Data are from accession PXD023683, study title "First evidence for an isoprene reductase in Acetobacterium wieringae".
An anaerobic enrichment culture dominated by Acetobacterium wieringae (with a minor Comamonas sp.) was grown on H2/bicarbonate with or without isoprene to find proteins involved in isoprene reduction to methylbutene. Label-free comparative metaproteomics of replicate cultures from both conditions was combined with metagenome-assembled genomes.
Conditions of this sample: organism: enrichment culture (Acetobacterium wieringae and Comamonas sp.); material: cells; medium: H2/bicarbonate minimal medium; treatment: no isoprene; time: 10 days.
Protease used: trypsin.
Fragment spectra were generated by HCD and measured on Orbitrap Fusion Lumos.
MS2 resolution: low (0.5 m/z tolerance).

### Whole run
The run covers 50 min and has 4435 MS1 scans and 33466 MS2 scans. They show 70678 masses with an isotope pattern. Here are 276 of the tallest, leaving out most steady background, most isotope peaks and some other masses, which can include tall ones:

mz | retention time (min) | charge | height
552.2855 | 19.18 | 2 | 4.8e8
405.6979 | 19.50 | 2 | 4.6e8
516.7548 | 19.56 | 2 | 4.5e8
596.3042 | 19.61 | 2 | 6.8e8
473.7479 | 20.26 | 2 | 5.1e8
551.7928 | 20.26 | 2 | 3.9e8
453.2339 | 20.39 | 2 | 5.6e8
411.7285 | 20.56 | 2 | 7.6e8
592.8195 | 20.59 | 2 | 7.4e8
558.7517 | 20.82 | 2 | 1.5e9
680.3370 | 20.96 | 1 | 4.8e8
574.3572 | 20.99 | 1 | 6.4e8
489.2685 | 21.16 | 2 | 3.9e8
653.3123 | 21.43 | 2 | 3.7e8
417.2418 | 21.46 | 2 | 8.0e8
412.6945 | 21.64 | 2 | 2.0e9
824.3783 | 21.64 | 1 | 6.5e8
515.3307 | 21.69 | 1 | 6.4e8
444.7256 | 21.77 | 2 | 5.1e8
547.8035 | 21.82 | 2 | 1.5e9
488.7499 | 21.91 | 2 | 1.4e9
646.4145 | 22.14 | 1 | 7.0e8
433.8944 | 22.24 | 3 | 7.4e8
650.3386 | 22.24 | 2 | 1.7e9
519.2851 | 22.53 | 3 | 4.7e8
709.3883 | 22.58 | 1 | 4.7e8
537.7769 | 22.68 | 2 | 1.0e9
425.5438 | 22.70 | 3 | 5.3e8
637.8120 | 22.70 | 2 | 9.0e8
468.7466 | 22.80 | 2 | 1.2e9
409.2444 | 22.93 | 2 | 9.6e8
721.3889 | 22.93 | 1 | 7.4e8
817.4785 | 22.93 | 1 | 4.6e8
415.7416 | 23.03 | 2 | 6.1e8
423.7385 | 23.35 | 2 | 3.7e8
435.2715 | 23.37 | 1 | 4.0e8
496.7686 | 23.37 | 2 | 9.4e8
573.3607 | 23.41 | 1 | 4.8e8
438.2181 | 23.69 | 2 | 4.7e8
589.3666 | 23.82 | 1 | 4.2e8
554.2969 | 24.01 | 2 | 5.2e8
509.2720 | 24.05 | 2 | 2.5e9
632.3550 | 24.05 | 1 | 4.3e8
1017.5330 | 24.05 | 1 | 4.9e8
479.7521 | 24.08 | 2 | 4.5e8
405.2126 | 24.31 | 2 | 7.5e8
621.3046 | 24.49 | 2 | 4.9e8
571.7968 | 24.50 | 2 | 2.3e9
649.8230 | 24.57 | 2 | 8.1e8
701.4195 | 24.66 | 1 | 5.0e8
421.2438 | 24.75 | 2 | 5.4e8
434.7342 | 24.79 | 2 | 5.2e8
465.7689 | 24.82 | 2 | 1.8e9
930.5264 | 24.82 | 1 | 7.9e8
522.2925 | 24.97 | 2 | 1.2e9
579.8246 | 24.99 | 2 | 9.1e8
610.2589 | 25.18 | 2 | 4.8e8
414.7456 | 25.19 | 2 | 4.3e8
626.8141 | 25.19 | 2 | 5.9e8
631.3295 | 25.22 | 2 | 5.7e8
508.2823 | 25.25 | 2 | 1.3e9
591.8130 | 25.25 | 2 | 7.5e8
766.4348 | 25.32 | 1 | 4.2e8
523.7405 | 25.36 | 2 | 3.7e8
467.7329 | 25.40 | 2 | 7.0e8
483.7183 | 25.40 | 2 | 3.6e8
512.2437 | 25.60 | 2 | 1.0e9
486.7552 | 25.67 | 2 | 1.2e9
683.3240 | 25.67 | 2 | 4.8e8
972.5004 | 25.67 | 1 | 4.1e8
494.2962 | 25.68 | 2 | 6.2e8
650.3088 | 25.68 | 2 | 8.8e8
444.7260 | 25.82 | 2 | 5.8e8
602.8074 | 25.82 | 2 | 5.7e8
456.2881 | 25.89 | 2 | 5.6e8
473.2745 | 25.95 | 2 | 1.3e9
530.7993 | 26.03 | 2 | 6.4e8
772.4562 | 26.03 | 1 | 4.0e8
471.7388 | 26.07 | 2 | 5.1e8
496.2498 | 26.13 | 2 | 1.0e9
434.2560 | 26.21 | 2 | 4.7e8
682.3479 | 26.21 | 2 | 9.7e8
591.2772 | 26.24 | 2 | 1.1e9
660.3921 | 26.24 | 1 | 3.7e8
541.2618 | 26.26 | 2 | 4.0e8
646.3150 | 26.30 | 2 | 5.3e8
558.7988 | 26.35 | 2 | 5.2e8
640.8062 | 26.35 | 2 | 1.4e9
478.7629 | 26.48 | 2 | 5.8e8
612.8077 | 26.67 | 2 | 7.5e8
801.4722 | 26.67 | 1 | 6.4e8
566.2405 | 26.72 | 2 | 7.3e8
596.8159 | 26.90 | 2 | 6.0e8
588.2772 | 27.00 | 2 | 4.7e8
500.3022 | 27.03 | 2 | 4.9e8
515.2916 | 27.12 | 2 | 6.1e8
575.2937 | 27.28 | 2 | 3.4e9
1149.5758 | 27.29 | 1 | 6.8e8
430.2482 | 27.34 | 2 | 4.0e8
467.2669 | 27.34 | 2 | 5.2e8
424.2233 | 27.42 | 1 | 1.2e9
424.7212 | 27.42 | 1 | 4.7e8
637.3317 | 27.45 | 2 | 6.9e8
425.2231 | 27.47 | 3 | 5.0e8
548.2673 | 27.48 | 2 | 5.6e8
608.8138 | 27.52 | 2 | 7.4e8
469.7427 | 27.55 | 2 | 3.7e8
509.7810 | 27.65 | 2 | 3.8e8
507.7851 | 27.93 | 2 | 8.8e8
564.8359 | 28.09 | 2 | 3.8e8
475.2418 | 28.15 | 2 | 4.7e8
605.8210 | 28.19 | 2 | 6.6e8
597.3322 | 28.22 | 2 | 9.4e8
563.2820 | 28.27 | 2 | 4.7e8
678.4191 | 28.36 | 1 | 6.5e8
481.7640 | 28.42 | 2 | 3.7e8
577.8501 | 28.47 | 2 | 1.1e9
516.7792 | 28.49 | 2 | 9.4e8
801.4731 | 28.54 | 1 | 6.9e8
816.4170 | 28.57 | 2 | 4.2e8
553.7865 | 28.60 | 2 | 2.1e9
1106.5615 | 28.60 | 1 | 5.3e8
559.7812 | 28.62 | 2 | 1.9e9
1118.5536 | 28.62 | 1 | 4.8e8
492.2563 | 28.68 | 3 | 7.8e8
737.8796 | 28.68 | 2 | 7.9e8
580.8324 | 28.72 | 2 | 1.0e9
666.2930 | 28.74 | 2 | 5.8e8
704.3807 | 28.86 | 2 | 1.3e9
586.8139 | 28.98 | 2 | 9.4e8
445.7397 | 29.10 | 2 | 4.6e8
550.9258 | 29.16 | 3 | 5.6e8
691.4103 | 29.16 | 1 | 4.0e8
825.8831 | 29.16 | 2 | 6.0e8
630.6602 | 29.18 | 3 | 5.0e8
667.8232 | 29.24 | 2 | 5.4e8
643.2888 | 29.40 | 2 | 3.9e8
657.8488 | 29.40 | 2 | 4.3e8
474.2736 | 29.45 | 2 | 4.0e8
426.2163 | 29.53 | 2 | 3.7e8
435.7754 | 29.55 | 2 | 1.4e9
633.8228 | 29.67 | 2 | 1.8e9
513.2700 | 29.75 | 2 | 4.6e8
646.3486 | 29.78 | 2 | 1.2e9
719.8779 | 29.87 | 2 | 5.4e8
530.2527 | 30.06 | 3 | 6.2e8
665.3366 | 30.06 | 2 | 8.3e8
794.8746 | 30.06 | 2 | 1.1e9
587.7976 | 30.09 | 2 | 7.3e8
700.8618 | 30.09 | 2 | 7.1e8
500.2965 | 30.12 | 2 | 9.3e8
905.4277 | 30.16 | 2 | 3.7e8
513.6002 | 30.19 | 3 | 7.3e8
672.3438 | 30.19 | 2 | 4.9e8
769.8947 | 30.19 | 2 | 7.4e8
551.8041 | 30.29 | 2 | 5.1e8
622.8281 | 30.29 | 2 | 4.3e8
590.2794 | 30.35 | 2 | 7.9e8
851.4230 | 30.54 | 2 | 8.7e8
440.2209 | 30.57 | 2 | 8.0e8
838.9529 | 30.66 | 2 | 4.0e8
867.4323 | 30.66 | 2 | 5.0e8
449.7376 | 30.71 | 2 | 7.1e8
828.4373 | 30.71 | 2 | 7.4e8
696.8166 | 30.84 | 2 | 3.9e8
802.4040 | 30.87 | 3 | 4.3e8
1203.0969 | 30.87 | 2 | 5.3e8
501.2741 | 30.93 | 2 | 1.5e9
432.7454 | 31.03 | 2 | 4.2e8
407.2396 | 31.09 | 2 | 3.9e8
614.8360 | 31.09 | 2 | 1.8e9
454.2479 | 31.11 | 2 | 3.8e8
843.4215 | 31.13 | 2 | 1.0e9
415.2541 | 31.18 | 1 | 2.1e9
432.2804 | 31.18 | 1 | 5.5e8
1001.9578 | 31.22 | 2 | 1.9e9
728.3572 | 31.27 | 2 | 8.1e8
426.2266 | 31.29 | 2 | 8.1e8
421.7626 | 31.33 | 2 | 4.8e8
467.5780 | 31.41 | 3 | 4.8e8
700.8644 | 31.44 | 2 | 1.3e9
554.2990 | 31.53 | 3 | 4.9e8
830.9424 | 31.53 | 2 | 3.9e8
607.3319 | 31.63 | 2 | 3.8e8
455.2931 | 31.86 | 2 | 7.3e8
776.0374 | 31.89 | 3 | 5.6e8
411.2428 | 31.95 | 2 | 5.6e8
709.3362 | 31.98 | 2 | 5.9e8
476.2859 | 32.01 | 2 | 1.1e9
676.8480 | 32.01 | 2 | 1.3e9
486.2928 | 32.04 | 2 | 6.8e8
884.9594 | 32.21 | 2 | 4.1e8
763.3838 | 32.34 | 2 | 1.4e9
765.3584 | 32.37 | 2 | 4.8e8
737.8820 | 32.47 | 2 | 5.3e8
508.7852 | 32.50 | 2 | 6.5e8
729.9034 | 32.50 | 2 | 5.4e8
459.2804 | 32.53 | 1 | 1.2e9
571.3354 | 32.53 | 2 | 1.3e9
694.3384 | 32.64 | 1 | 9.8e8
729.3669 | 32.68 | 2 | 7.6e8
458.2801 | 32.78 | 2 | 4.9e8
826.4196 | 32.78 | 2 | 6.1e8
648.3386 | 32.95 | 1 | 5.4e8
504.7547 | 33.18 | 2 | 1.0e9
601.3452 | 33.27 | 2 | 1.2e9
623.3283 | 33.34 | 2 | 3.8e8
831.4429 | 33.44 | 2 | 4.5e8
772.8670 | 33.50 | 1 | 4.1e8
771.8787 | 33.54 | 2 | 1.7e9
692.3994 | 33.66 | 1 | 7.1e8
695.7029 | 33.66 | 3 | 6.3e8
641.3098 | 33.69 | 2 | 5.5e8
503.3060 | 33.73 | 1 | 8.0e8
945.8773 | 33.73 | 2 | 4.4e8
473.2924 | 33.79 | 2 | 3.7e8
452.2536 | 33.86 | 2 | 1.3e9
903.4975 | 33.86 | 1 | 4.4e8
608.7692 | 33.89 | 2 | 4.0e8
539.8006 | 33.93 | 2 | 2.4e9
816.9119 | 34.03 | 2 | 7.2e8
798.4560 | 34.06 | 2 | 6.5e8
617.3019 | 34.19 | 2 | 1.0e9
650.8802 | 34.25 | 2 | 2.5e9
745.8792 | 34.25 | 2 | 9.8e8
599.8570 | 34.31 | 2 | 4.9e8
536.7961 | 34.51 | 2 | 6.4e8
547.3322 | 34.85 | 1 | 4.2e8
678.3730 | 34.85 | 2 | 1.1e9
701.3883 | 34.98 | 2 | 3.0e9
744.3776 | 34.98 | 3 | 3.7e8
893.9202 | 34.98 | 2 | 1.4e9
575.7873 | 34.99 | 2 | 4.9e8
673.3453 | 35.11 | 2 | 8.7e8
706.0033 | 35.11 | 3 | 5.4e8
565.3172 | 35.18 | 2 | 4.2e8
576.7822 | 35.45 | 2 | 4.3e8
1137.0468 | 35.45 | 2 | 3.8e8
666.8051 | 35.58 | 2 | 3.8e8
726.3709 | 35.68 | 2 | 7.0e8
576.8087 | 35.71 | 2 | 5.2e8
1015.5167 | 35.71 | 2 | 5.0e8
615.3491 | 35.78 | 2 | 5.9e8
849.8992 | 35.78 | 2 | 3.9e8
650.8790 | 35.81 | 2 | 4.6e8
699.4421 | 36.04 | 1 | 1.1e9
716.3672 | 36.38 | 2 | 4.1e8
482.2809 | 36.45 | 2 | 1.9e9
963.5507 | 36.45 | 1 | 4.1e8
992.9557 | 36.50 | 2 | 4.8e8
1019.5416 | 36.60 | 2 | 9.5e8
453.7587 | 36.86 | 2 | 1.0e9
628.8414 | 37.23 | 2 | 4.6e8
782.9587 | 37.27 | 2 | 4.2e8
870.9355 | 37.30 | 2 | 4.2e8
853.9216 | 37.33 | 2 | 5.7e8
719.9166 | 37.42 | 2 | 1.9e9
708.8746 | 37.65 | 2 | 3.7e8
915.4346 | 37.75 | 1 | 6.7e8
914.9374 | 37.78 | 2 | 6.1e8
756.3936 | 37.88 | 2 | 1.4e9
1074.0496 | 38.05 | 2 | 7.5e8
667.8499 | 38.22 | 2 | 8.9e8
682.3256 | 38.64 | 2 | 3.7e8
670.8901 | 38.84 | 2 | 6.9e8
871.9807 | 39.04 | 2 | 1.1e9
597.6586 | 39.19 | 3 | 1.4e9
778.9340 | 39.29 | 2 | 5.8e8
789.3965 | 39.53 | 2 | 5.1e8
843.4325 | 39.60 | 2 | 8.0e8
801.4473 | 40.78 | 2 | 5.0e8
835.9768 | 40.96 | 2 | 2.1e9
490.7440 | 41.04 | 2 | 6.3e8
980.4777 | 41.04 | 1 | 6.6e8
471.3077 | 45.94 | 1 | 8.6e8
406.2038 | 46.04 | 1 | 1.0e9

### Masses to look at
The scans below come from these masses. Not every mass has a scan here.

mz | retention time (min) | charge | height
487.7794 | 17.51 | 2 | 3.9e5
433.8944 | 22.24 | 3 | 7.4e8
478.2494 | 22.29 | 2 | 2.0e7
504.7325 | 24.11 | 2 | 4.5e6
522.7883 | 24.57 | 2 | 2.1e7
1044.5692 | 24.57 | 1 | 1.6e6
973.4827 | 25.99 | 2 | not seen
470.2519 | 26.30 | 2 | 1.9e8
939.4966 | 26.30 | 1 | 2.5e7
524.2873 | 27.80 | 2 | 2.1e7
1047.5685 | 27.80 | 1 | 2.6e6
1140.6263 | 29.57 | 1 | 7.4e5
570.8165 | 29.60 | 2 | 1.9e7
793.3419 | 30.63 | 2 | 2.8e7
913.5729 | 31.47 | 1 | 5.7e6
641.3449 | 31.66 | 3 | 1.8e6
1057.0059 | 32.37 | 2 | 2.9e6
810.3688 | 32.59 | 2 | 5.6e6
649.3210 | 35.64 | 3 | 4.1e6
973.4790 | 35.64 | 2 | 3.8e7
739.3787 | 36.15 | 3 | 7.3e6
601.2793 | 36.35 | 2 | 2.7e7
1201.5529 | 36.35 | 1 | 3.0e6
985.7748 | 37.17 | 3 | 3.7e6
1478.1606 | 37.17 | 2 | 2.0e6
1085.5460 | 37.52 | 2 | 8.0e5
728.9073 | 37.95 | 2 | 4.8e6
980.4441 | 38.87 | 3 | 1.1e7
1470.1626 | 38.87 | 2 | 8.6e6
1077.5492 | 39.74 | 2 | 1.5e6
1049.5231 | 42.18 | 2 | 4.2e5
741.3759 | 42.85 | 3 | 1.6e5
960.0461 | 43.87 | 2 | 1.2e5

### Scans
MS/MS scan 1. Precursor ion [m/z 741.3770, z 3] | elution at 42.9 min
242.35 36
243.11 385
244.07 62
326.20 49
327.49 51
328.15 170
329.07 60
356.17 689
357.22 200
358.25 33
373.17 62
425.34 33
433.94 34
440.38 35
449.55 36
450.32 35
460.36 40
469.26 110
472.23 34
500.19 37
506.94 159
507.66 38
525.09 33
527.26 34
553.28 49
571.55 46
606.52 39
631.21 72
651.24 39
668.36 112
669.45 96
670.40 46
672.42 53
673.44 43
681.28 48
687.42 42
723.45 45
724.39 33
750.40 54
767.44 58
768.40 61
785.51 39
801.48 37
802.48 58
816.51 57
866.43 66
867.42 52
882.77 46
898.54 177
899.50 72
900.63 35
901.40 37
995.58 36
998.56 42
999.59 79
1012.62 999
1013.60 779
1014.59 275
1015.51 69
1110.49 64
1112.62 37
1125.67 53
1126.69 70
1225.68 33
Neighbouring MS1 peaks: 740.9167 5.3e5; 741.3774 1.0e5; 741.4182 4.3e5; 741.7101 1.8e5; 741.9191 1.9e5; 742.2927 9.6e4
Peak annotations: 801.48: y7 | 898.54: y8 | 999.59: y9 | 1112.62: y10 | 1225.68: y11 | 866.43: b7 | 1110.49: b9 | 899.50: y8 iso1
Potential peptides: {"YTFNPQDMLITPGIVDEIR": 0.90}

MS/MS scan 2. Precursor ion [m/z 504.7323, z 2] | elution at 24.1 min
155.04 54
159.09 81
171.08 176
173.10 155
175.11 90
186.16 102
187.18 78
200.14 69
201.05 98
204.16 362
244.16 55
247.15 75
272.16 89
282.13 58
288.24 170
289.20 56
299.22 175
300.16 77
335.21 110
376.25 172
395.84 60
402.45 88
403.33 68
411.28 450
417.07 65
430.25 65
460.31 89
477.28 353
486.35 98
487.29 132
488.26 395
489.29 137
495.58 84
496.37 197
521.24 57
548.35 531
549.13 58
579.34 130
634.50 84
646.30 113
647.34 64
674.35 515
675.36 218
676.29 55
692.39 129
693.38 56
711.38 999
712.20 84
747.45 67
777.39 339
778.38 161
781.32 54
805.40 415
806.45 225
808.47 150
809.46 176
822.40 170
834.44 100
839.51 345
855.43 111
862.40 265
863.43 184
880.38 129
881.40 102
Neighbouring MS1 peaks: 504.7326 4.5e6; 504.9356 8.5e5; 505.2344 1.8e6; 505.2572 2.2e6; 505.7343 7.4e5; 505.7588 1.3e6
Peak annotations: 204.16: y2 | 335.21: y3 | 521.24: y4 | 272.16: b2 | 488.26: b4 | 674.35: b5 | 805.40: b6 | 862.40: b7 | 186.16: y2-H2O | 244.16: a2 | 460.31: a4 | 646.30: a5 | 834.44: a7 or y7-H2O | 159.09: imm. W | 489.29: b4 iso1 | 675.36: b5 iso1 | 806.45: b6 iso1 | 863.43: b7 iso1
Potential peptides: {"RDSEWMGK": 0.95}

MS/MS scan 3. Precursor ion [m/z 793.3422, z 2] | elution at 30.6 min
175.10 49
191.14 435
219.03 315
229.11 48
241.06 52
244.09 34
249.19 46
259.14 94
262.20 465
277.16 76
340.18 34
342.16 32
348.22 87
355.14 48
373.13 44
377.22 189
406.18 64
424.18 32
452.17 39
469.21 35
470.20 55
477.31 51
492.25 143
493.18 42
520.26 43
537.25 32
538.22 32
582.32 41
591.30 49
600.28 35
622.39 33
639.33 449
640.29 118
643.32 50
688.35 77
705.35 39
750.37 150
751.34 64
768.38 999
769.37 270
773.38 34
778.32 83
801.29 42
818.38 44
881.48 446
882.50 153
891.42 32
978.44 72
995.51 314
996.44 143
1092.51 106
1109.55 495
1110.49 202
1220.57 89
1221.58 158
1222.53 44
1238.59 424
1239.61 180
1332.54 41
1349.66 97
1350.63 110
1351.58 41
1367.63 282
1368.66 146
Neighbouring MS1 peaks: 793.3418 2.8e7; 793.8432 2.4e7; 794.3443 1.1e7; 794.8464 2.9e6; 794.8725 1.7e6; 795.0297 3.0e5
Peak annotations: 175.10: y1 | 262.20: y2 | 377.22: y3 | 492.25: y4 | 639.33: y5 | 768.38: y6 | 881.48: y7 | 995.51: y8 | 1109.55: y9 | 1238.59: y10 | 1367.63: y11 | 219.03: b2 | 348.22: b3 | 477.31: b4 | 591.30: b5 | 705.35: b6 | 818.38: b7 | 622.39: y5-NH3 | 750.37: y6-H2O | 978.44: y8-NH3 | 1092.51: y9-NH3 | 1220.57: y10-H2O | 1221.58: y10-NH3 | 1349.66: y11-H2O | 1350.63: y11-NH3 | 688.35: b6-NH3 | 191.14: a2 | 493.18: y4 iso1 | 640.29: y5 iso1 | 769.37: y6 iso1 | 882.50: y7 iso1 | 996.44: y8 iso1 | 1110.49: y9 iso1 | 1222.53: y10-NH3 iso1 | 1239.61: y10 iso1 | 1351.58: y11-NH3 iso1 | 1368.66: y11 iso1
Potential peptides: {"AFEENNIEFDDSR": 0.99}

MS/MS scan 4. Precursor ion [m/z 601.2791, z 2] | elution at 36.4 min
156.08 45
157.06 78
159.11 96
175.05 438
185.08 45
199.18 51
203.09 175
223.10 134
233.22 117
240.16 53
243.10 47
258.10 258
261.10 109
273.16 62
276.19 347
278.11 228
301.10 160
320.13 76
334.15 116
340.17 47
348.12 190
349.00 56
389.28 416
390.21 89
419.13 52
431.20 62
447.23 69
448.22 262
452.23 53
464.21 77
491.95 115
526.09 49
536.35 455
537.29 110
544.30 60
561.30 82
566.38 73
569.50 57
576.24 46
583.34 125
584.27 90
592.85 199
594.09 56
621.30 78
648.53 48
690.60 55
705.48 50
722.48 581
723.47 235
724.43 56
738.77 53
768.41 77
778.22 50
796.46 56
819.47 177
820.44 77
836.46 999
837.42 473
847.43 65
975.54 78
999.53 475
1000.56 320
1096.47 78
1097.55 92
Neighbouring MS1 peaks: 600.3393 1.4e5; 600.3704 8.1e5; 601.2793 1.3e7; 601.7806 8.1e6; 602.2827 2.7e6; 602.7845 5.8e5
Peak annotations: 276.19: y2 | 389.28: y3 | 536.35: y4 | 722.48: y5 | 836.46: y6 | 999.53: y7 | 203.09: b2 | 258.10: y2-H2O | 705.48: y5-NH3 | 819.47: y6-NH3 | 185.08: b2-H2O | 348.12: b3-H2O | 796.46: b6-NH3 | 175.05: a2 | 452.23: a4 | 159.11: imm. W | 390.21: y3 iso1 | 537.29: y4 iso1 | 723.47: y5 iso1 | 820.44: y6-NH3 iso1 | 837.42: y6 iso1 | 1000.56: y7 iso1
Potential peptides: {"DSYNWFIEK": 0.95}

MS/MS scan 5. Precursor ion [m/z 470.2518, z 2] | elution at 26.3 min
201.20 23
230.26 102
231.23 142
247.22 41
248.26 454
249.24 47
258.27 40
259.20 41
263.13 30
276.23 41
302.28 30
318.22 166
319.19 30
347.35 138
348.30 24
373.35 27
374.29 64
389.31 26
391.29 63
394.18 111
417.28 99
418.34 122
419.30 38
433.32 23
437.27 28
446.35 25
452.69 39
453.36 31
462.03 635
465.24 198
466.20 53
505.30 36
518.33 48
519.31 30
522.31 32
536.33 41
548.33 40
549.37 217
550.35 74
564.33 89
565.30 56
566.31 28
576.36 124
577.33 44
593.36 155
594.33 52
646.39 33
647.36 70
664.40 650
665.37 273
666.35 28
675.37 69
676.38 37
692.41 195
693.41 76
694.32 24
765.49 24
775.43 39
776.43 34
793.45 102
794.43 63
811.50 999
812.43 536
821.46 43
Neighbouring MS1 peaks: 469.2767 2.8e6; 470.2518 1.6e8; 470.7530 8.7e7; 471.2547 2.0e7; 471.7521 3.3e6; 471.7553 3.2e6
Peak annotations: 347.35: y3 | 418.34: y4 | 549.37: y5 | 664.40: y6 | 811.50: y7 | 276.23: b2 | 391.29: b3 | 522.31: b4 | 593.36: b5 | 692.41: b6 | 793.45: b7 | 230.26: y2-H2O | 231.23: y2-NH3 | 646.39: y6-H2O | 647.36: y6-NH3 | 258.27: b2-H2O | 259.20: b2-NH3 | 373.35: b3-H2O | 374.29: b3-NH3 | 505.30: b4-NH3 | 576.36: b5-NH3 | 675.37: b6-NH3 | 775.43: b7-H2O | 765.49: a7 | 248.26: y2 or a2 | 419.30: y4 iso1 | 550.35: y5 iso1 | 577.33: b5-NH3 iso1 | 594.33: b5 iso1 | 665.37: y6 iso1 | 676.38: b6-NH3 iso1 | 693.41: b6 iso1 | 812.43: y7 iso1
Potential peptides: {"KFDMAVTK": 0.99}

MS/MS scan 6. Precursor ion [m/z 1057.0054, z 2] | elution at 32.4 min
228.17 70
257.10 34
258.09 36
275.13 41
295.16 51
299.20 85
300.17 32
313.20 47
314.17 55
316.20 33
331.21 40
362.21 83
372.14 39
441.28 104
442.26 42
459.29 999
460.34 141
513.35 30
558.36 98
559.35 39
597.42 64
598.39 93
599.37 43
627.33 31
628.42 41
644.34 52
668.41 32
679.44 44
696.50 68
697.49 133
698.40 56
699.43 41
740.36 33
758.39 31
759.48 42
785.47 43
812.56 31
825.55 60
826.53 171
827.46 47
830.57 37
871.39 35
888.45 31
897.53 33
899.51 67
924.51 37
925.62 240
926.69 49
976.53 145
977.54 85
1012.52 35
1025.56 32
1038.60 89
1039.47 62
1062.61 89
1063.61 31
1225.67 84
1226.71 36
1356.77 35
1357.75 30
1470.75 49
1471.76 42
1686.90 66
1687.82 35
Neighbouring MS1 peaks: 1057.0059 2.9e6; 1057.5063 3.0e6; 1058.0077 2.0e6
Peak annotations: 275.13: y2 | 362.21: y3 | 459.29: y4 | 558.36: y5 | 785.47: y7 | 899.51: y8 | 1062.61: y9 | 1225.67: y10 | 1356.77: y11 | 1470.75: y12 | 1686.90: y14 | 228.17: b2 | 299.20: b3 | 888.45: b8 | 257.10: y2-H2O | 258.09: y2-NH3 | 441.28: y4-H2O | 740.36: b7-NH3 | 871.39: b8-NH3 | 460.34: y4 iso1 | 559.35: y5 iso1 | 1063.61: y9 iso1 | 1226.71: y10 iso1 | 1357.75: y11 iso1 | 1471.76: y12 iso1 | 1687.82: y14 iso1
Potential peptides: {"INAQSENMYYNNLVPSQK": 0.99}

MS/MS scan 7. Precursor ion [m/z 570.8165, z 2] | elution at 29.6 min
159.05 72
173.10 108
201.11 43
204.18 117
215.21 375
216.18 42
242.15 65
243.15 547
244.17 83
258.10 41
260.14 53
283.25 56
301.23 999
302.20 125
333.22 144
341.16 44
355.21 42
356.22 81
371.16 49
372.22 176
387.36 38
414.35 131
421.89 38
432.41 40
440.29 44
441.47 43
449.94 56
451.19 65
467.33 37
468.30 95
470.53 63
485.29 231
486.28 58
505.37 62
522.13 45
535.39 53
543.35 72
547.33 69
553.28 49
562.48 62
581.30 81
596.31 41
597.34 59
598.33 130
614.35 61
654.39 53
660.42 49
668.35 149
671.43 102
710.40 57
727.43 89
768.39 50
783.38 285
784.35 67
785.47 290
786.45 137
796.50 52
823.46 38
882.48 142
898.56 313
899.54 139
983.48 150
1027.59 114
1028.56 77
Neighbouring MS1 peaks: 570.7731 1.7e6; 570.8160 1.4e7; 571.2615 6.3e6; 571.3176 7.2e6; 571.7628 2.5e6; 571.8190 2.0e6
Peak annotations: 204.18: y2 | 301.23: y3 | 414.35: y4 | 543.35: y5 | 671.43: y6 | 785.47: y7 | 898.56: y8 | 449.94: y8 2+ | 1027.59: y9 | 243.15: b2 | 356.22: b3 | 598.33: b5 | 727.43: b6 | 283.25: y3-H2O | 654.39: y6-NH3 | 768.39: y7-NH3 | 581.30: b5-NH3 | 710.40: b6-NH3 | 823.46: b7-NH3 | 215.21: a2 | 786.45: y7 iso1 | 899.54: y8 iso1 | 1028.56: y9 iso1
Potential peptides: {"LEINQEIPGK": 0.99}

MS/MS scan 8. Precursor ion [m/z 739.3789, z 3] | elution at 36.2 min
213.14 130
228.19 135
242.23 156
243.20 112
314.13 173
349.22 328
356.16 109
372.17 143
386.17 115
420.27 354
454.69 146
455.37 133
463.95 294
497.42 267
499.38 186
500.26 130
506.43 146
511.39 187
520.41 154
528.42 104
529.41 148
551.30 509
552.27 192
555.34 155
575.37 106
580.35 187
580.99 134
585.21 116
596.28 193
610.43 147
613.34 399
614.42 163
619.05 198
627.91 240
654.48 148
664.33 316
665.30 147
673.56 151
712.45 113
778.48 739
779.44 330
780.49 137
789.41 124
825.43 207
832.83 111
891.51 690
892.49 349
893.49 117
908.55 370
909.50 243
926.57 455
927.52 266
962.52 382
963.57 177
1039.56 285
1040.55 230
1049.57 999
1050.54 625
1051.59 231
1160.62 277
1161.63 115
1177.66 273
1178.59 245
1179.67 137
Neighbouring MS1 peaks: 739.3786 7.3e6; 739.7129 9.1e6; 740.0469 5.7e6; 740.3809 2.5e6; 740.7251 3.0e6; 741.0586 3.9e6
Peak annotations: 349.22: y3 | 420.27: y4 | 551.30: y5 | 664.33: y6 | 778.48: y7 | 891.51: y8 | 962.52: y9 | 1049.57: y10 | 1177.66: y11 | 242.23: b2 | 499.38: b4 | 613.34: b5 | 825.43: b7 | 926.57: b8 | 463.95: b8 2+ | 1039.56: b9 | 520.41: b9 2+ | 627.91: b11 2+ | 1160.62: y11-NH3 | 908.55: b8-H2O | 575.37: b10-H2O 2+ | 619.05: b11-H2O 2+ | 654.48: b12-H2O 2+ | 552.27: y5 iso1 | 614.42: b5 iso1 | 665.30: y6 iso1 | 779.44: y7 iso1 | 892.49: y8 iso1 | 927.52: b8 iso1 | 963.57: y9 iso1 | 1040.55: b9 iso1 | 1050.54: y10 iso1 | 1161.63: y11-NH3 iso1 | 1178.59: y11 iso1
Potential peptides: {"IKQENPDTLQSALNIMASDK": 0.99}

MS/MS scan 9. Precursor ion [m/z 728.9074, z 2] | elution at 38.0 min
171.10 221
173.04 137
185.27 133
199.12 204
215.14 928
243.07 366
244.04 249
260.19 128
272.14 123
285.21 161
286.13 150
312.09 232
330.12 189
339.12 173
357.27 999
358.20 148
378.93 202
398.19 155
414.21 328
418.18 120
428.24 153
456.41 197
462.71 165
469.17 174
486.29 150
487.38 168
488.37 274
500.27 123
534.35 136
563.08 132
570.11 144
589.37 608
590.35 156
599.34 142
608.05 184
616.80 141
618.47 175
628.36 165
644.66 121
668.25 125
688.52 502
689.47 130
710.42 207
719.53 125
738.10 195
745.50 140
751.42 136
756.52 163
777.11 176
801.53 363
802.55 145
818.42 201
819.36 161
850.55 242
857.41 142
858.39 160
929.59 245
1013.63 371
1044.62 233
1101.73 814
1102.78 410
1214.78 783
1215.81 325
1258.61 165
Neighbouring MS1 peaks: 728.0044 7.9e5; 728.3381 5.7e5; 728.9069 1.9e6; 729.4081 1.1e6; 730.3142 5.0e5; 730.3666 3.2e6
Peak annotations: 260.19: y2 | 357.27: y3 | 488.37: y4 | 589.37: y5 | 688.52: y6 | 801.53: y7 | 929.59: y8 | 1044.62: y9 | 1101.73: y10 | 1214.78: y11 | 608.05: y11 2+ | 243.07: b2 | 751.42: b7-H2O | 850.55: b8-H2O | 215.14: a2 | 500.27: a5 | 628.36: a6 | 358.20: y3 iso1 | 590.35: y5 iso1 | 689.47: y6 iso1 | 802.55: y7 iso1 | 1102.78: y10 iso1 | 1215.81: y11 iso1
Potential peptides: {"EILGDQLVTMPLK": 0.99}

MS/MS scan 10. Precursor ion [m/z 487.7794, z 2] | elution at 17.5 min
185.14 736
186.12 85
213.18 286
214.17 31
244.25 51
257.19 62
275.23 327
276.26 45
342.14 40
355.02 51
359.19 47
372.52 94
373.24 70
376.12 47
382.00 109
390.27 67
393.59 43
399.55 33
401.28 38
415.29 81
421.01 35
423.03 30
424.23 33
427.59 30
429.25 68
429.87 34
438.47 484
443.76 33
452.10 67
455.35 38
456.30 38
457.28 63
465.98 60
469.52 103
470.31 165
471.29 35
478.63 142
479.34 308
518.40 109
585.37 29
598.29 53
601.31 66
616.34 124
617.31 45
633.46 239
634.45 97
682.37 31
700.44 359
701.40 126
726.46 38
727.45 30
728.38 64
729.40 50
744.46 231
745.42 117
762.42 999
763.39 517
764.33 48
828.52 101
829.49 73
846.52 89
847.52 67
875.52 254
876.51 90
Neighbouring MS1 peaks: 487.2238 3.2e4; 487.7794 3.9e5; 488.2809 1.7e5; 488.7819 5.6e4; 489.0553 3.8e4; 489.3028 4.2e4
Peak annotations: 275.23: y2 | 390.27: y3 | 518.40: y4 | 633.46: y5 | 762.42: y6 | 382.00: y6 2+ | 875.52: y7 | 438.47: y7 2+ | 213.18: b2 | 457.28: b4 | 585.37: b5 | 700.44: b6 | 828.52: b7 | 616.34: y5-NH3 | 744.46: y6-H2O | 682.37: b6-H2O | 185.14: a2 | 478.63: p-H2O 2+ | 617.31: y5-NH3 iso1 | 634.45: y5 iso1 | 701.40: b6 iso1 | 763.39: y6 iso1 | 876.51: y7 iso1
Potential peptides: {"VIEDKDKK": 0.99}

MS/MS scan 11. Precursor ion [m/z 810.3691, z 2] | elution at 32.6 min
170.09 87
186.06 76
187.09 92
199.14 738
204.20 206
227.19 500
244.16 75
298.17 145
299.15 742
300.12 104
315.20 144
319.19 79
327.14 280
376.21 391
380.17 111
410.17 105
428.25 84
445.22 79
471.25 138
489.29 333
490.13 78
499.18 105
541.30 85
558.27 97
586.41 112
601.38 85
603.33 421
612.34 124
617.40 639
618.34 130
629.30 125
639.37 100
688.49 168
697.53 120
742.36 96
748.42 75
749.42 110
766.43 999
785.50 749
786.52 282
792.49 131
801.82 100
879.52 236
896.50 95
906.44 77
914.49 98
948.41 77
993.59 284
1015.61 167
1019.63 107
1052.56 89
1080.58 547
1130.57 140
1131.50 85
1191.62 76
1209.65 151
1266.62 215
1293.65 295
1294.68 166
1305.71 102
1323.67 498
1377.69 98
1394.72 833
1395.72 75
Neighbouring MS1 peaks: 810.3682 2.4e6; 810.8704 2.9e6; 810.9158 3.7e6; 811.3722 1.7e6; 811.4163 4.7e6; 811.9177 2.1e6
Peak annotations: 617.40: y5 | 688.49: y6 | 785.50: y7 | 914.49: y8 | 1015.61: y9 | 1130.57: y10 | 1293.65: y11 | 327.14: b2 | 896.50: y8-H2O | 299.15: a2 | 618.34: y5 iso1 | 786.52: y7 iso1 | 1131.50: y10 iso1 | 1294.68: y11 iso1
Potential peptides: {"YYYDTEPAPMLEK": 0.99}

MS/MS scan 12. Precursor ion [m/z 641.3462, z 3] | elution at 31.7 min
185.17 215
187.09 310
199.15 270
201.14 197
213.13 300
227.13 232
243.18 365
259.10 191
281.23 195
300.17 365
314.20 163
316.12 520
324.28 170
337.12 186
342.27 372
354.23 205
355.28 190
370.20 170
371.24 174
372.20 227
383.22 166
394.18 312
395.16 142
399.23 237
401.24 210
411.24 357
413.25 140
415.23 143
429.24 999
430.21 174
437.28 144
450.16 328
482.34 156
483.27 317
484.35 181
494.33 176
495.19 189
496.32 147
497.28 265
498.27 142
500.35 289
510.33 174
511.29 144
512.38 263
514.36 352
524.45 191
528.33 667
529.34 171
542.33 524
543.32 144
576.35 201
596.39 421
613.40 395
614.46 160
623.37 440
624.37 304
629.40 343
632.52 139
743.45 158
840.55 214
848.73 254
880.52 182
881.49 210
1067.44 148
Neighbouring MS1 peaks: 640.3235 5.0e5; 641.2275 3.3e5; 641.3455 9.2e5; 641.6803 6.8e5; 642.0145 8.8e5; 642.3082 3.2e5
Peak annotations: 629.40: y6 | 743.45: y7 | 372.20: y7 2+ | 848.73: y16 2+ | 227.13: b2 | 314.20: b3 | 411.24: b4 | 880.52: b8 | 413.25: y4-H2O | 199.15: a2
Potential peptides: {"LLSPEKDPDALNPTNLGK": 0.30, "other": 0.70}

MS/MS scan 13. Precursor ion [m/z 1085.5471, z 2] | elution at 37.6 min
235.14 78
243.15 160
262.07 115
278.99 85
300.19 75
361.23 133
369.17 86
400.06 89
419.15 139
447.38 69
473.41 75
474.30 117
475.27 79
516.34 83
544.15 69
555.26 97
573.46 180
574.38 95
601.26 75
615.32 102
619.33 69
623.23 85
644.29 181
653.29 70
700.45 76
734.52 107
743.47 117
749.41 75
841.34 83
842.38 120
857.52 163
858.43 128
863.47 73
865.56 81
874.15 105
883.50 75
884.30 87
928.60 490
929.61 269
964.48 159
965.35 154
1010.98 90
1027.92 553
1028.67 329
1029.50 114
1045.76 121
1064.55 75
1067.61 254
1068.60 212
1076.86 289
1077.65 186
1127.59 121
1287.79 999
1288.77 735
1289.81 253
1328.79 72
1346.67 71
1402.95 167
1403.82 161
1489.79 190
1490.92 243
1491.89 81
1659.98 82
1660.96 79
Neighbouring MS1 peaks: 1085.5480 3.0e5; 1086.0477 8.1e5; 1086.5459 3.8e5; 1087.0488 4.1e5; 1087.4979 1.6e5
Peak annotations: 262.07: y2 | 361.23: y3 | 474.30: y4 | 573.46: y5 | 743.47: y7 | 857.52: y8 | 928.60: y9 | 1287.79: y12 | 1402.95: y13 | 1489.79: y14 | 964.48: y18 2+ | 243.15: b2 | 300.19: b3 | 447.38: b4 | 883.50: b8 | 516.34: b5-H2O | 653.29: a6 | 1076.86: p-H2O 2+ | 929.61: y9 iso1 | 1288.77: y12 iso1 | 1403.82: y13 iso1
Potential peptides: {"LEGFSM(+15.99)SDPYVANGIVIVSR": 0.99}

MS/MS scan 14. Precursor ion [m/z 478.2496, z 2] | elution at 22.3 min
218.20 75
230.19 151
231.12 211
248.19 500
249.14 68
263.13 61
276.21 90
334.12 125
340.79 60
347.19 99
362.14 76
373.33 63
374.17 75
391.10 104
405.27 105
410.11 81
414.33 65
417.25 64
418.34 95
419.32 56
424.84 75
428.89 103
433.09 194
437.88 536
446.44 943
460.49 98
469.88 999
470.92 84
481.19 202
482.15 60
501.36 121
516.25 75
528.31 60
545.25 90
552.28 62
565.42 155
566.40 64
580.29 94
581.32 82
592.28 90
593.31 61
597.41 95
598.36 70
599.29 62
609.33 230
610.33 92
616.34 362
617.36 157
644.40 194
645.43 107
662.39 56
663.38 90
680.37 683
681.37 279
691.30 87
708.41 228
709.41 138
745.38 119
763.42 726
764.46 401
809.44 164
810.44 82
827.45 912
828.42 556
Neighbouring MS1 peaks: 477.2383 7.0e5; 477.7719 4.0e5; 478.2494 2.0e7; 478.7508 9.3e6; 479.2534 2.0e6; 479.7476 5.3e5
Compared with scan 5, this peptide measures about 16.00 Da heavier. Shared peaks include that scan's b2, b3, y3 and y4. Moved by the same mass: scan 5's b5 to 609.33, b6 to 708.41, b7 to 809.44, y5 to 565.42, y6 to 680.37.
Peak annotations: 347.19: y3 | 418.34: y4 | 565.42: y5 | 680.37: y6 | 340.79: y6 2+ | 827.45: y7 | 414.33: y7 2+ | 276.21: b2 | 391.10: b3 | 609.33: b5 | 708.41: b6 | 809.44: b7 | 230.19: y2-H2O | 662.39: y6-H2O | 663.38: y6-NH3 | 373.33: b3-H2O | 374.17: b3-NH3 | 592.28: b5-NH3 | 691.30: b6-NH3 | 248.19: y2 or a2 | 405.27: b7 2+ or y7-H2O 2+ | 566.40: y5 iso1 | 610.33: b5 iso1 | 681.37: y6 iso1 | 709.41: b6 iso1 | 828.42: y7 iso1
Potential peptides: {"KFDM(+15.99)AVTK": 0.99}

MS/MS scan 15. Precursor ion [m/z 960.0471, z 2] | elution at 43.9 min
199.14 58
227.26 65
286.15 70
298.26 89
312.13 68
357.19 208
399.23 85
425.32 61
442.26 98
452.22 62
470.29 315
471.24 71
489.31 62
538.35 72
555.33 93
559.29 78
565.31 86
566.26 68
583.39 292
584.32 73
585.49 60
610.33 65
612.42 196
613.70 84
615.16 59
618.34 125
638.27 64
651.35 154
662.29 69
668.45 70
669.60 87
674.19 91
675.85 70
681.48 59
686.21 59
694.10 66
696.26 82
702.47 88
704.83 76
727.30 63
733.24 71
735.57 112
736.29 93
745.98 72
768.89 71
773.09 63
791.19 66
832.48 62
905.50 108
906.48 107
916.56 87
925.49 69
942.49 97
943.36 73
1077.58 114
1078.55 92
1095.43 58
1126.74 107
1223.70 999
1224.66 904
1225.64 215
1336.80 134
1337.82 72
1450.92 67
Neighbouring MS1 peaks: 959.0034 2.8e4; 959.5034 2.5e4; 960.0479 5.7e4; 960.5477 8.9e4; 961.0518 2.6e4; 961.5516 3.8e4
Peak annotations: 489.31: y5 | 618.34: y6 | 916.56: y9 | 1126.74: y11 | 1223.70: y12 | 612.42: y12 2+ | 1336.80: y13 | 227.26: b2 | 399.23: b4 | 470.29: b5 | 583.39: b6 | 452.22: b5-H2O | 565.31: b6-H2O | 199.14: a2 | 442.26: a5 | 668.45: a7 | 584.32: b6 iso1 | 1224.66: y12 iso1 | 1337.82: y13 iso1
Potential peptides: {"IIGDALLPPLNALEGIGDK": 0.99}

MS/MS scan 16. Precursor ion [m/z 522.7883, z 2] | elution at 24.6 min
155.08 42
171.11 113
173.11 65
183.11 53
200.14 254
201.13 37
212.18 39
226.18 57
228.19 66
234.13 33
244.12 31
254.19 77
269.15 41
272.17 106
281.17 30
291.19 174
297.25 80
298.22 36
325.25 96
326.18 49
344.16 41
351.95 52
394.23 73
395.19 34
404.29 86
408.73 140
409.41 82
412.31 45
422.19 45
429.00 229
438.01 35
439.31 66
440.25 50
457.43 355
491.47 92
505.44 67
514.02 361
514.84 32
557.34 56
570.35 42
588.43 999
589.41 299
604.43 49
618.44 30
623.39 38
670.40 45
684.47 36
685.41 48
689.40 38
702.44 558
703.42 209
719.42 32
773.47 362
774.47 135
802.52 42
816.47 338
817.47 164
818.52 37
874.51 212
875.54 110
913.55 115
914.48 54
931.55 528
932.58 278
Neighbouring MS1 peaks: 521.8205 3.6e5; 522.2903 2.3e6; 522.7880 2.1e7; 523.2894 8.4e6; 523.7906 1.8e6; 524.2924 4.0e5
Peak annotations: 234.13: y2 | 291.19: y3 | 404.29: y4 | 491.47: y5 | 588.43: y6 | 702.44: y7 | 773.47: y8 | 874.51: y9 | 931.55: y10 | 171.11: b2 | 272.17: b3 | 570.35: y6-H2O | 684.47: y7-H2O | 685.41: y7-NH3 | 429.00: y9-H2O 2+ | 913.55: y10-H2O | 254.19: b3-H2O | 325.25: b4-H2O | 439.31: b5-H2O | 623.39: b7-H2O | 244.12: a3 | 457.43: b5 or y10-H2O 2+ | 514.02: p-H2O 2+ | 589.41: y6 iso1 | 703.42: y7 iso1 | 774.47: y8 iso1 | 875.54: y9 iso1 | 932.58: y10 iso1
Potential peptides: {"LGTANPSIGSK": 0.99}

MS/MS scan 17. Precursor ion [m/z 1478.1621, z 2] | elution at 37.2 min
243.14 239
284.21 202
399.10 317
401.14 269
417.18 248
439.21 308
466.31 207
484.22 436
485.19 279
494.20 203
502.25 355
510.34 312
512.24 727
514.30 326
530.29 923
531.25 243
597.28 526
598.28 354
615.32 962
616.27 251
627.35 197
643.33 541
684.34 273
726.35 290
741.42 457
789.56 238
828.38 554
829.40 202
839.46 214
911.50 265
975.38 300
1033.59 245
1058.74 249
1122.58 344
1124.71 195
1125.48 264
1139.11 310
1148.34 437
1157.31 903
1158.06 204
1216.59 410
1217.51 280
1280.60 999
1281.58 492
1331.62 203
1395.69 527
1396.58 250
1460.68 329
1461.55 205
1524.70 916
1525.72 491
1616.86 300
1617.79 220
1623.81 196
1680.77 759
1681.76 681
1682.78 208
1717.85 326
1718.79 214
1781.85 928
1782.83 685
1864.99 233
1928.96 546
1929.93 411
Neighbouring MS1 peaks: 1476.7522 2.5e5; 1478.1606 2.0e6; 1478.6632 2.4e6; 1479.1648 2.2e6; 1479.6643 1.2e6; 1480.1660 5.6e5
Peak annotations: 439.21: y3 | 510.34: y4 | 597.28: y5 | 684.34: y6 | 741.42: y7 | 828.38: y8 | 975.38: y9 | 1122.58: y10 | 1280.60: y12 | 1395.69: y13 | 1524.70: y14 | 1623.81: y15 | 1680.77: y16 | 1781.85: y17 | 1928.96: y18 | 1157.31: y22 2+ | 243.14: b2 | 530.29: b5 | 643.33: b6 | 839.46: b8 | 512.24: b5-H2O | 502.25: a5 | 531.25: b5 iso1 | 829.40: y8 iso1 | 1281.58: y12 iso1 | 1396.58: y13 iso1 | 1525.72: y14 iso1 | 1681.76: y16 iso1 | 1782.83: y17 iso1 | 1929.93: y18 iso1
Potential peptides: {"LEGDDIPVSTFTGVEDGTFM(+15.99)SGSSAYEK": 0.99}

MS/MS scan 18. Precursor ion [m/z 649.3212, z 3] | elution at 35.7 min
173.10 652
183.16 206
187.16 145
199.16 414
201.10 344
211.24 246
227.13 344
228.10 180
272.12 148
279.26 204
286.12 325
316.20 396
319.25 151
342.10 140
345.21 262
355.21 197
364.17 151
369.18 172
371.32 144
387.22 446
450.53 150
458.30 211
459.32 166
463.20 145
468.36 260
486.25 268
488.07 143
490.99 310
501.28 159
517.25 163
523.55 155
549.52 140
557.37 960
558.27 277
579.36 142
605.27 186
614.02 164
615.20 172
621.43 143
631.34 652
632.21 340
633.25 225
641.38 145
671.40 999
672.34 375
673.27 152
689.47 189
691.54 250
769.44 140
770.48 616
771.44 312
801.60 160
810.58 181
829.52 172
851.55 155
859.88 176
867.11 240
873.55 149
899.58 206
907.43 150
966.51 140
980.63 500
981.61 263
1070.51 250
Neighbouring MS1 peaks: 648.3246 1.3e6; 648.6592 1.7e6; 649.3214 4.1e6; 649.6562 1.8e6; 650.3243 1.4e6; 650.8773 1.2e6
Peak annotations: 345.21: y3 | 557.37: y5 | 279.26: y5 2+ | 671.40: y6 | 770.48: y7 | 980.63: y9 | 490.99: y9 2+ | 873.55: y16 2+ | 201.10: b2 | 316.20: b3 | 387.22: b4 | 486.25: b5 | 851.55: b8 | 966.51: b9 | 801.60: b15 2+ | 183.16: b2-H2O | 369.18: b4-H2O | 631.34: b6-H2O | 458.30: a5 | 173.10: a2 or y3 2+ | 558.27: y5 iso1 | 632.21: b6-H2O iso1 | 672.34: y6 iso1 | 771.44: y7 iso1 | 981.61: y9 iso1
Potential peptides: {"SIDAVYDSDPLVNPDAVR": 0.99}

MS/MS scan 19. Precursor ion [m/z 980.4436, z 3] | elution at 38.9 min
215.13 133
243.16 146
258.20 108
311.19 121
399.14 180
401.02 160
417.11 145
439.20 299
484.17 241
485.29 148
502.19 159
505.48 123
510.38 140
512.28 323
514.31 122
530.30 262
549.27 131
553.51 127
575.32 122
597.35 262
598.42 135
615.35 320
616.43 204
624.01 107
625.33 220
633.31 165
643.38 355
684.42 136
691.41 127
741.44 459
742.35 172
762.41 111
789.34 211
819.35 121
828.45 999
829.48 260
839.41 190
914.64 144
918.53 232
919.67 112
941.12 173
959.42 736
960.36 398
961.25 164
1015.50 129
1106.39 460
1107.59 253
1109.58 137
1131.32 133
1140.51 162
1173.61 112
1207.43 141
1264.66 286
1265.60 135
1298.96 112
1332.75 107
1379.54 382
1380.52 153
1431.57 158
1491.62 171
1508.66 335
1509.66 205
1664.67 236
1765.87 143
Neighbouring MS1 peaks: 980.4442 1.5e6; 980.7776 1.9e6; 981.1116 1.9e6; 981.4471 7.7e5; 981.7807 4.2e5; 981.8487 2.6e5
Compared with scan 17, the neutral mass is about 16.00 Da lighter. Recurring here: scan 17's b6, b8, y3, y4, y5, y6, y7 and y8. Shifted by that mass: that scan's y9 to 959.42, y10 to 1106.39, y12 to 1264.66, y13 to 1379.54, y14 to 1508.66.
Peak annotations: 439.20: y3 | 510.38: y4 | 597.35: y5 | 684.42: y6 | 741.44: y7 | 828.45: y8 | 959.42: y9 | 1106.39: y10 | 1207.43: y11 | 1264.66: y12 | 1379.54: y13 | 1508.66: y14 | 1664.67: y16 | 1765.87: y17 | 243.16: b2 | 530.30: b5 | 643.38: b6 | 839.41: b8 | 1431.57: b14 | 258.20: y2-H2O | 1491.62: y14-NH3 | 512.28: b5-H2O | 625.33: b6-H2O | 215.13: a2 | 502.19: a5 | 615.35: a6 | 1332.75: b13 or b26 2+ | 598.42: y5 iso1 | 742.35: y7 iso1 | 829.48: y8 iso1 | 960.36: y9 iso1 | 1265.60: y12 iso1 | 1380.52: y13 iso1 | 1509.66: y14 iso1
Potential peptides: {"LEGDDIPVSTFTGVEDGTFMSGSSAYEK": 0.99}

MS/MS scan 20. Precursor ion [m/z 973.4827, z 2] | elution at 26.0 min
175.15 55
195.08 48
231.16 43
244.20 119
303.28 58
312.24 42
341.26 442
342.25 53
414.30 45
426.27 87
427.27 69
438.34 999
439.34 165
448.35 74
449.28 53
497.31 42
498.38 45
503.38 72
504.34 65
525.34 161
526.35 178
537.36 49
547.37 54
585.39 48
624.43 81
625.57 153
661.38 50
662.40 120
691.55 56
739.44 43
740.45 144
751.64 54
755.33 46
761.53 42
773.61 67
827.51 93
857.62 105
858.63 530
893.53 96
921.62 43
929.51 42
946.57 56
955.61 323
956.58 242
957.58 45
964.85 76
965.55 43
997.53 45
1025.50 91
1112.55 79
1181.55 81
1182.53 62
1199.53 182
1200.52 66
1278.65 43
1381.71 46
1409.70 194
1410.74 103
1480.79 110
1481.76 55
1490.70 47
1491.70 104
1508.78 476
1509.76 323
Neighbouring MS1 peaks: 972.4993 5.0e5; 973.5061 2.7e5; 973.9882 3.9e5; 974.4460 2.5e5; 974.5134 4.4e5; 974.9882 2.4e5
Peak annotations: 244.20: y2 | 341.26: y3 | 438.34: y4 | 537.36: y5 | 921.62: y9 | 751.64: y14 2+ | 858.63: y16 2+ | 231.16: b2 | 1025.50: b9 | 1112.55: b10 | 1199.53: b11 | 1409.70: b13 | 1508.78: b14 | 312.24: b3-H2O | 1181.55: b11-H2O | 1278.65: b12-H2O | 1490.70: b14-H2O | 1491.70: b14-NH3 | 997.53: a9 | 1381.71: a13 | 1480.79: a14 | 439.34: y4 iso1 | 1200.52: b11 iso1 | 1410.74: b13 iso1 | 1509.76: b14 iso1
Potential peptides: {"TEVDSNQNHSSPIVPPPK": 0.99}

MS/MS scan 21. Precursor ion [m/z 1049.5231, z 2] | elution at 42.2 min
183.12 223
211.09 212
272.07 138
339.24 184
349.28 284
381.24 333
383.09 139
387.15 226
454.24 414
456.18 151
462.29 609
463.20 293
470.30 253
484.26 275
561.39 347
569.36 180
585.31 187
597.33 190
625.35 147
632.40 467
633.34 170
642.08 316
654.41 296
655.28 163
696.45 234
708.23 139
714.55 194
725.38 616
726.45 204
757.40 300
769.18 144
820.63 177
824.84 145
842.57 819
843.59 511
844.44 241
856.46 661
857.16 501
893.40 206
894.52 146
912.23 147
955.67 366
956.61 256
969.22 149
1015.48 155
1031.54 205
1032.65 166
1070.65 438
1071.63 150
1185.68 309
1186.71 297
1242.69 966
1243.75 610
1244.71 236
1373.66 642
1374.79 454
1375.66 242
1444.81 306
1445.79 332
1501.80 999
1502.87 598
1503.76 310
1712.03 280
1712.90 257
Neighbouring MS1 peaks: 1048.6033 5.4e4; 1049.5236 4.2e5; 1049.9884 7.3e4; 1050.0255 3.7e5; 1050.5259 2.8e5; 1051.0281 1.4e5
Peak annotations: 349.28: y3 | 462.29: y4 | 561.39: y5 | 632.40: y6 | 842.57: y8 | 955.67: y9 | 1070.65: y10 | 1185.68: y11 | 1242.69: y12 | 1373.66: y13 | 1444.81: y14 | 1501.80: y15 | 1712.03: y17 | 272.07: b3 | 387.15: b4 | 484.26: b5 | 597.33: b6 | 654.41: b7 | 725.38: b8 | 856.46: b9 | 456.18: a5 | 569.36: a6 | 633.34: y6 iso1 | 655.28: b7 iso1 | 726.45: b8 iso1 | 843.59: y8 iso1 | 956.61: y9 iso1 | 1071.63: y10 iso1 | 1243.75: y12 iso1 | 1374.79: y13 iso1 | 1445.79: y14 iso1 | 1502.87: y15 iso1 | 1712.90: y17 iso1
Potential peptides: {"DGVDPIGAMGN(+0.98)DIPLAVLSDK": 0.90}

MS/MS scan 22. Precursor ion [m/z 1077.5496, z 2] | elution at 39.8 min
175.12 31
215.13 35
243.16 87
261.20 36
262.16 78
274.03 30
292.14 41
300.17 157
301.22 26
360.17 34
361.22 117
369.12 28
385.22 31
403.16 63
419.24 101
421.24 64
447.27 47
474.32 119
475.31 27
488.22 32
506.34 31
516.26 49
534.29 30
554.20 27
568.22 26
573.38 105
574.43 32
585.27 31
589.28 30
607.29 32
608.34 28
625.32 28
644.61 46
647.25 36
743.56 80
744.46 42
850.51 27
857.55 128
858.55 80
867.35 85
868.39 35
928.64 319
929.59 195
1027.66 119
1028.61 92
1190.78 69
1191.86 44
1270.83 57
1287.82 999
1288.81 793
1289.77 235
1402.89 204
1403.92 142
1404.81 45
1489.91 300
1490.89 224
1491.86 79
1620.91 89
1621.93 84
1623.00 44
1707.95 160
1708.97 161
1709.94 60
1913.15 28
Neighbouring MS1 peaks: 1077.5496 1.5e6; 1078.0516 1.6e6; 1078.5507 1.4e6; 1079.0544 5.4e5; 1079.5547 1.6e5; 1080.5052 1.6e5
Relative to scan 13, this peptide measures about 15.99 Da lighter. Shared peaks include scan 13's y4, y5, y7, y8, y9, y12, y13 and y14. Moved by the same mass: scan 13's b8 to 867.35.
Peak annotations: 175.12: y1 | 262.16: y2 | 361.22: y3 | 474.32: y4 | 573.38: y5 | 743.56: y7 | 857.55: y8 | 928.64: y9 | 1027.66: y10 | 1190.78: y11 | 1287.82: y12 | 644.61: y12 2+ | 1402.89: y13 | 1489.91: y14 | 1620.91: y15 | 1707.95: y16 | 243.16: b2 | 300.17: b3 | 447.27: b4 | 534.29: b5 | 867.35: b8 | 1270.83: y12-NH3 | 516.26: b5-H2O | 647.25: b6-H2O | 215.13: a2 | 419.24: a4 | 506.34: a5 | 475.31: y4 iso1 | 574.43: y5 iso1 | 744.46: y7 iso1 | 858.55: y8 iso1 | 868.39: b8 iso1 | 929.59: y9 iso1 | 1028.61: y10 iso1 | 1191.86: y11 iso1 | 1288.81: y12 iso1 | 1403.92: y13 iso1 | 1490.89: y14 iso1 | 1621.93: y15 iso1 | 1708.97: y16 iso1
Potential peptides: {"LEGFSMSDPYVANGIVIVSR": 0.99}

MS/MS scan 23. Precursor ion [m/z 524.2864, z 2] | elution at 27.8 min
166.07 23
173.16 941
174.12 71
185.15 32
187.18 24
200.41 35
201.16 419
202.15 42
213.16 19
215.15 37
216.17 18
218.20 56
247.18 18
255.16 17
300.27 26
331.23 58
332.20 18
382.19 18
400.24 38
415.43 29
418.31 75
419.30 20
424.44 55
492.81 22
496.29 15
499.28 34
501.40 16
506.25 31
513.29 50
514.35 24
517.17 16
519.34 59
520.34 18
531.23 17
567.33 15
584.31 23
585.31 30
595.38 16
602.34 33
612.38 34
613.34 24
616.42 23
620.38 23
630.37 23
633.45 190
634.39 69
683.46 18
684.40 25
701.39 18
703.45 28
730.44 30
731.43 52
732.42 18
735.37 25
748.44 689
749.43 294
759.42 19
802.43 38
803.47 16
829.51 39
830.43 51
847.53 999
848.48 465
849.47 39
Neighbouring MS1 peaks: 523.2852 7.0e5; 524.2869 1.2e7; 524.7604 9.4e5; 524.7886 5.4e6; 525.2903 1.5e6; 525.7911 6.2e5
Peak annotations: 218.20: y2 | 331.23: y3 | 418.31: y4 | 519.34: y5 | 633.45: y6 | 748.44: y7 | 847.53: y8 | 201.16: b2 | 300.27: b3 | 630.37: b6 | 400.24: y4-H2O | 616.42: y6-NH3 | 730.44: y7-H2O | 731.43: y7-NH3 | 829.51: y8-H2O | 612.38: b6-H2O | 173.16: a2 | 602.34: a6 | 802.43: a8 | 419.30: y4 iso1 | 520.34: y5 iso1 | 634.39: y6 iso1 | 732.42: y7-NH3 iso1 | 749.43: y7 iso1 | 848.48: y8 iso1
Potential peptides: {"SLVDNTSLAK": 0.99}

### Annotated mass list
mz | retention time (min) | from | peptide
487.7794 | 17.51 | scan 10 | VIEDKDKK
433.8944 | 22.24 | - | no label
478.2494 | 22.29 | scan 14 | KFDM(+15.99)AVTK
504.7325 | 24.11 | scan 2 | RDSEWMGK
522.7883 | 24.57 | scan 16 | LGTANPSIGSK
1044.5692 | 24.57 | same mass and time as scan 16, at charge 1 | LGTANPSIGSK
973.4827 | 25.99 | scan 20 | TEVDSNQNHSSPIVPPPK
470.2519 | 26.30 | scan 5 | KFDMAVTK
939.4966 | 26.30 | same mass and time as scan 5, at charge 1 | KFDMAVTK
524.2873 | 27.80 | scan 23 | SLVDNTSLAK
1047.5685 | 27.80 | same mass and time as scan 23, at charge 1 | SLVDNTSLAK
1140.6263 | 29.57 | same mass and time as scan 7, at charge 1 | LEINQEIPGK
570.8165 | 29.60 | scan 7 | LEINQEIPGK
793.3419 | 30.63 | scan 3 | AFEENNIEFDDSR
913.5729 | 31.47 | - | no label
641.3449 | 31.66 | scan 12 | LLSPEKDPDALNPTNLGK (only a guess)
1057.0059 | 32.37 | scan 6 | INAQSENMYYNNLVPSQK
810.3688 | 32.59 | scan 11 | YYYDTEPAPMLEK
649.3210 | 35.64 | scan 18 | SIDAVYDSDPLVNPDAVR
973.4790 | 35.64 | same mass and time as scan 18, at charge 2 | SIDAVYDSDPLVNPDAVR
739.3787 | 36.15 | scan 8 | IKQENPDTLQSALNIMASDK
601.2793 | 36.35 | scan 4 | DSYNWFIEK
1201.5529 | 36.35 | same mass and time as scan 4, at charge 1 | DSYNWFIEK
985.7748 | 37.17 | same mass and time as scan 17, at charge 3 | LEGDDIPVSTFTGVEDGTFM(+15.99)SGSSAYEK
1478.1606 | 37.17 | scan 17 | LEGDDIPVSTFTGVEDGTFM(+15.99)SGSSAYEK
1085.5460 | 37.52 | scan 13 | LEGFSM(+15.99)SDPYVANGIVIVSR
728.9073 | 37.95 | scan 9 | EILGDQLVTMPLK
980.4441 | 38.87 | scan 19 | LEGDDIPVSTFTGVEDGTFMSGSSAYEK
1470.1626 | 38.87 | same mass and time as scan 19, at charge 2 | LEGDDIPVSTFTGVEDGTFMSGSSAYEK
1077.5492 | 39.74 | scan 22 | LEGFSMSDPYVANGIVIVSR
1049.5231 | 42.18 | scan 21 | DGVDPIGAMGN(+0.98)DIPLAVLSDK
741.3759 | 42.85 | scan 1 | YTFNPQDMLITPGIVDEIR
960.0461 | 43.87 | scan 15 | IIGDALLPPLNALEGIGDK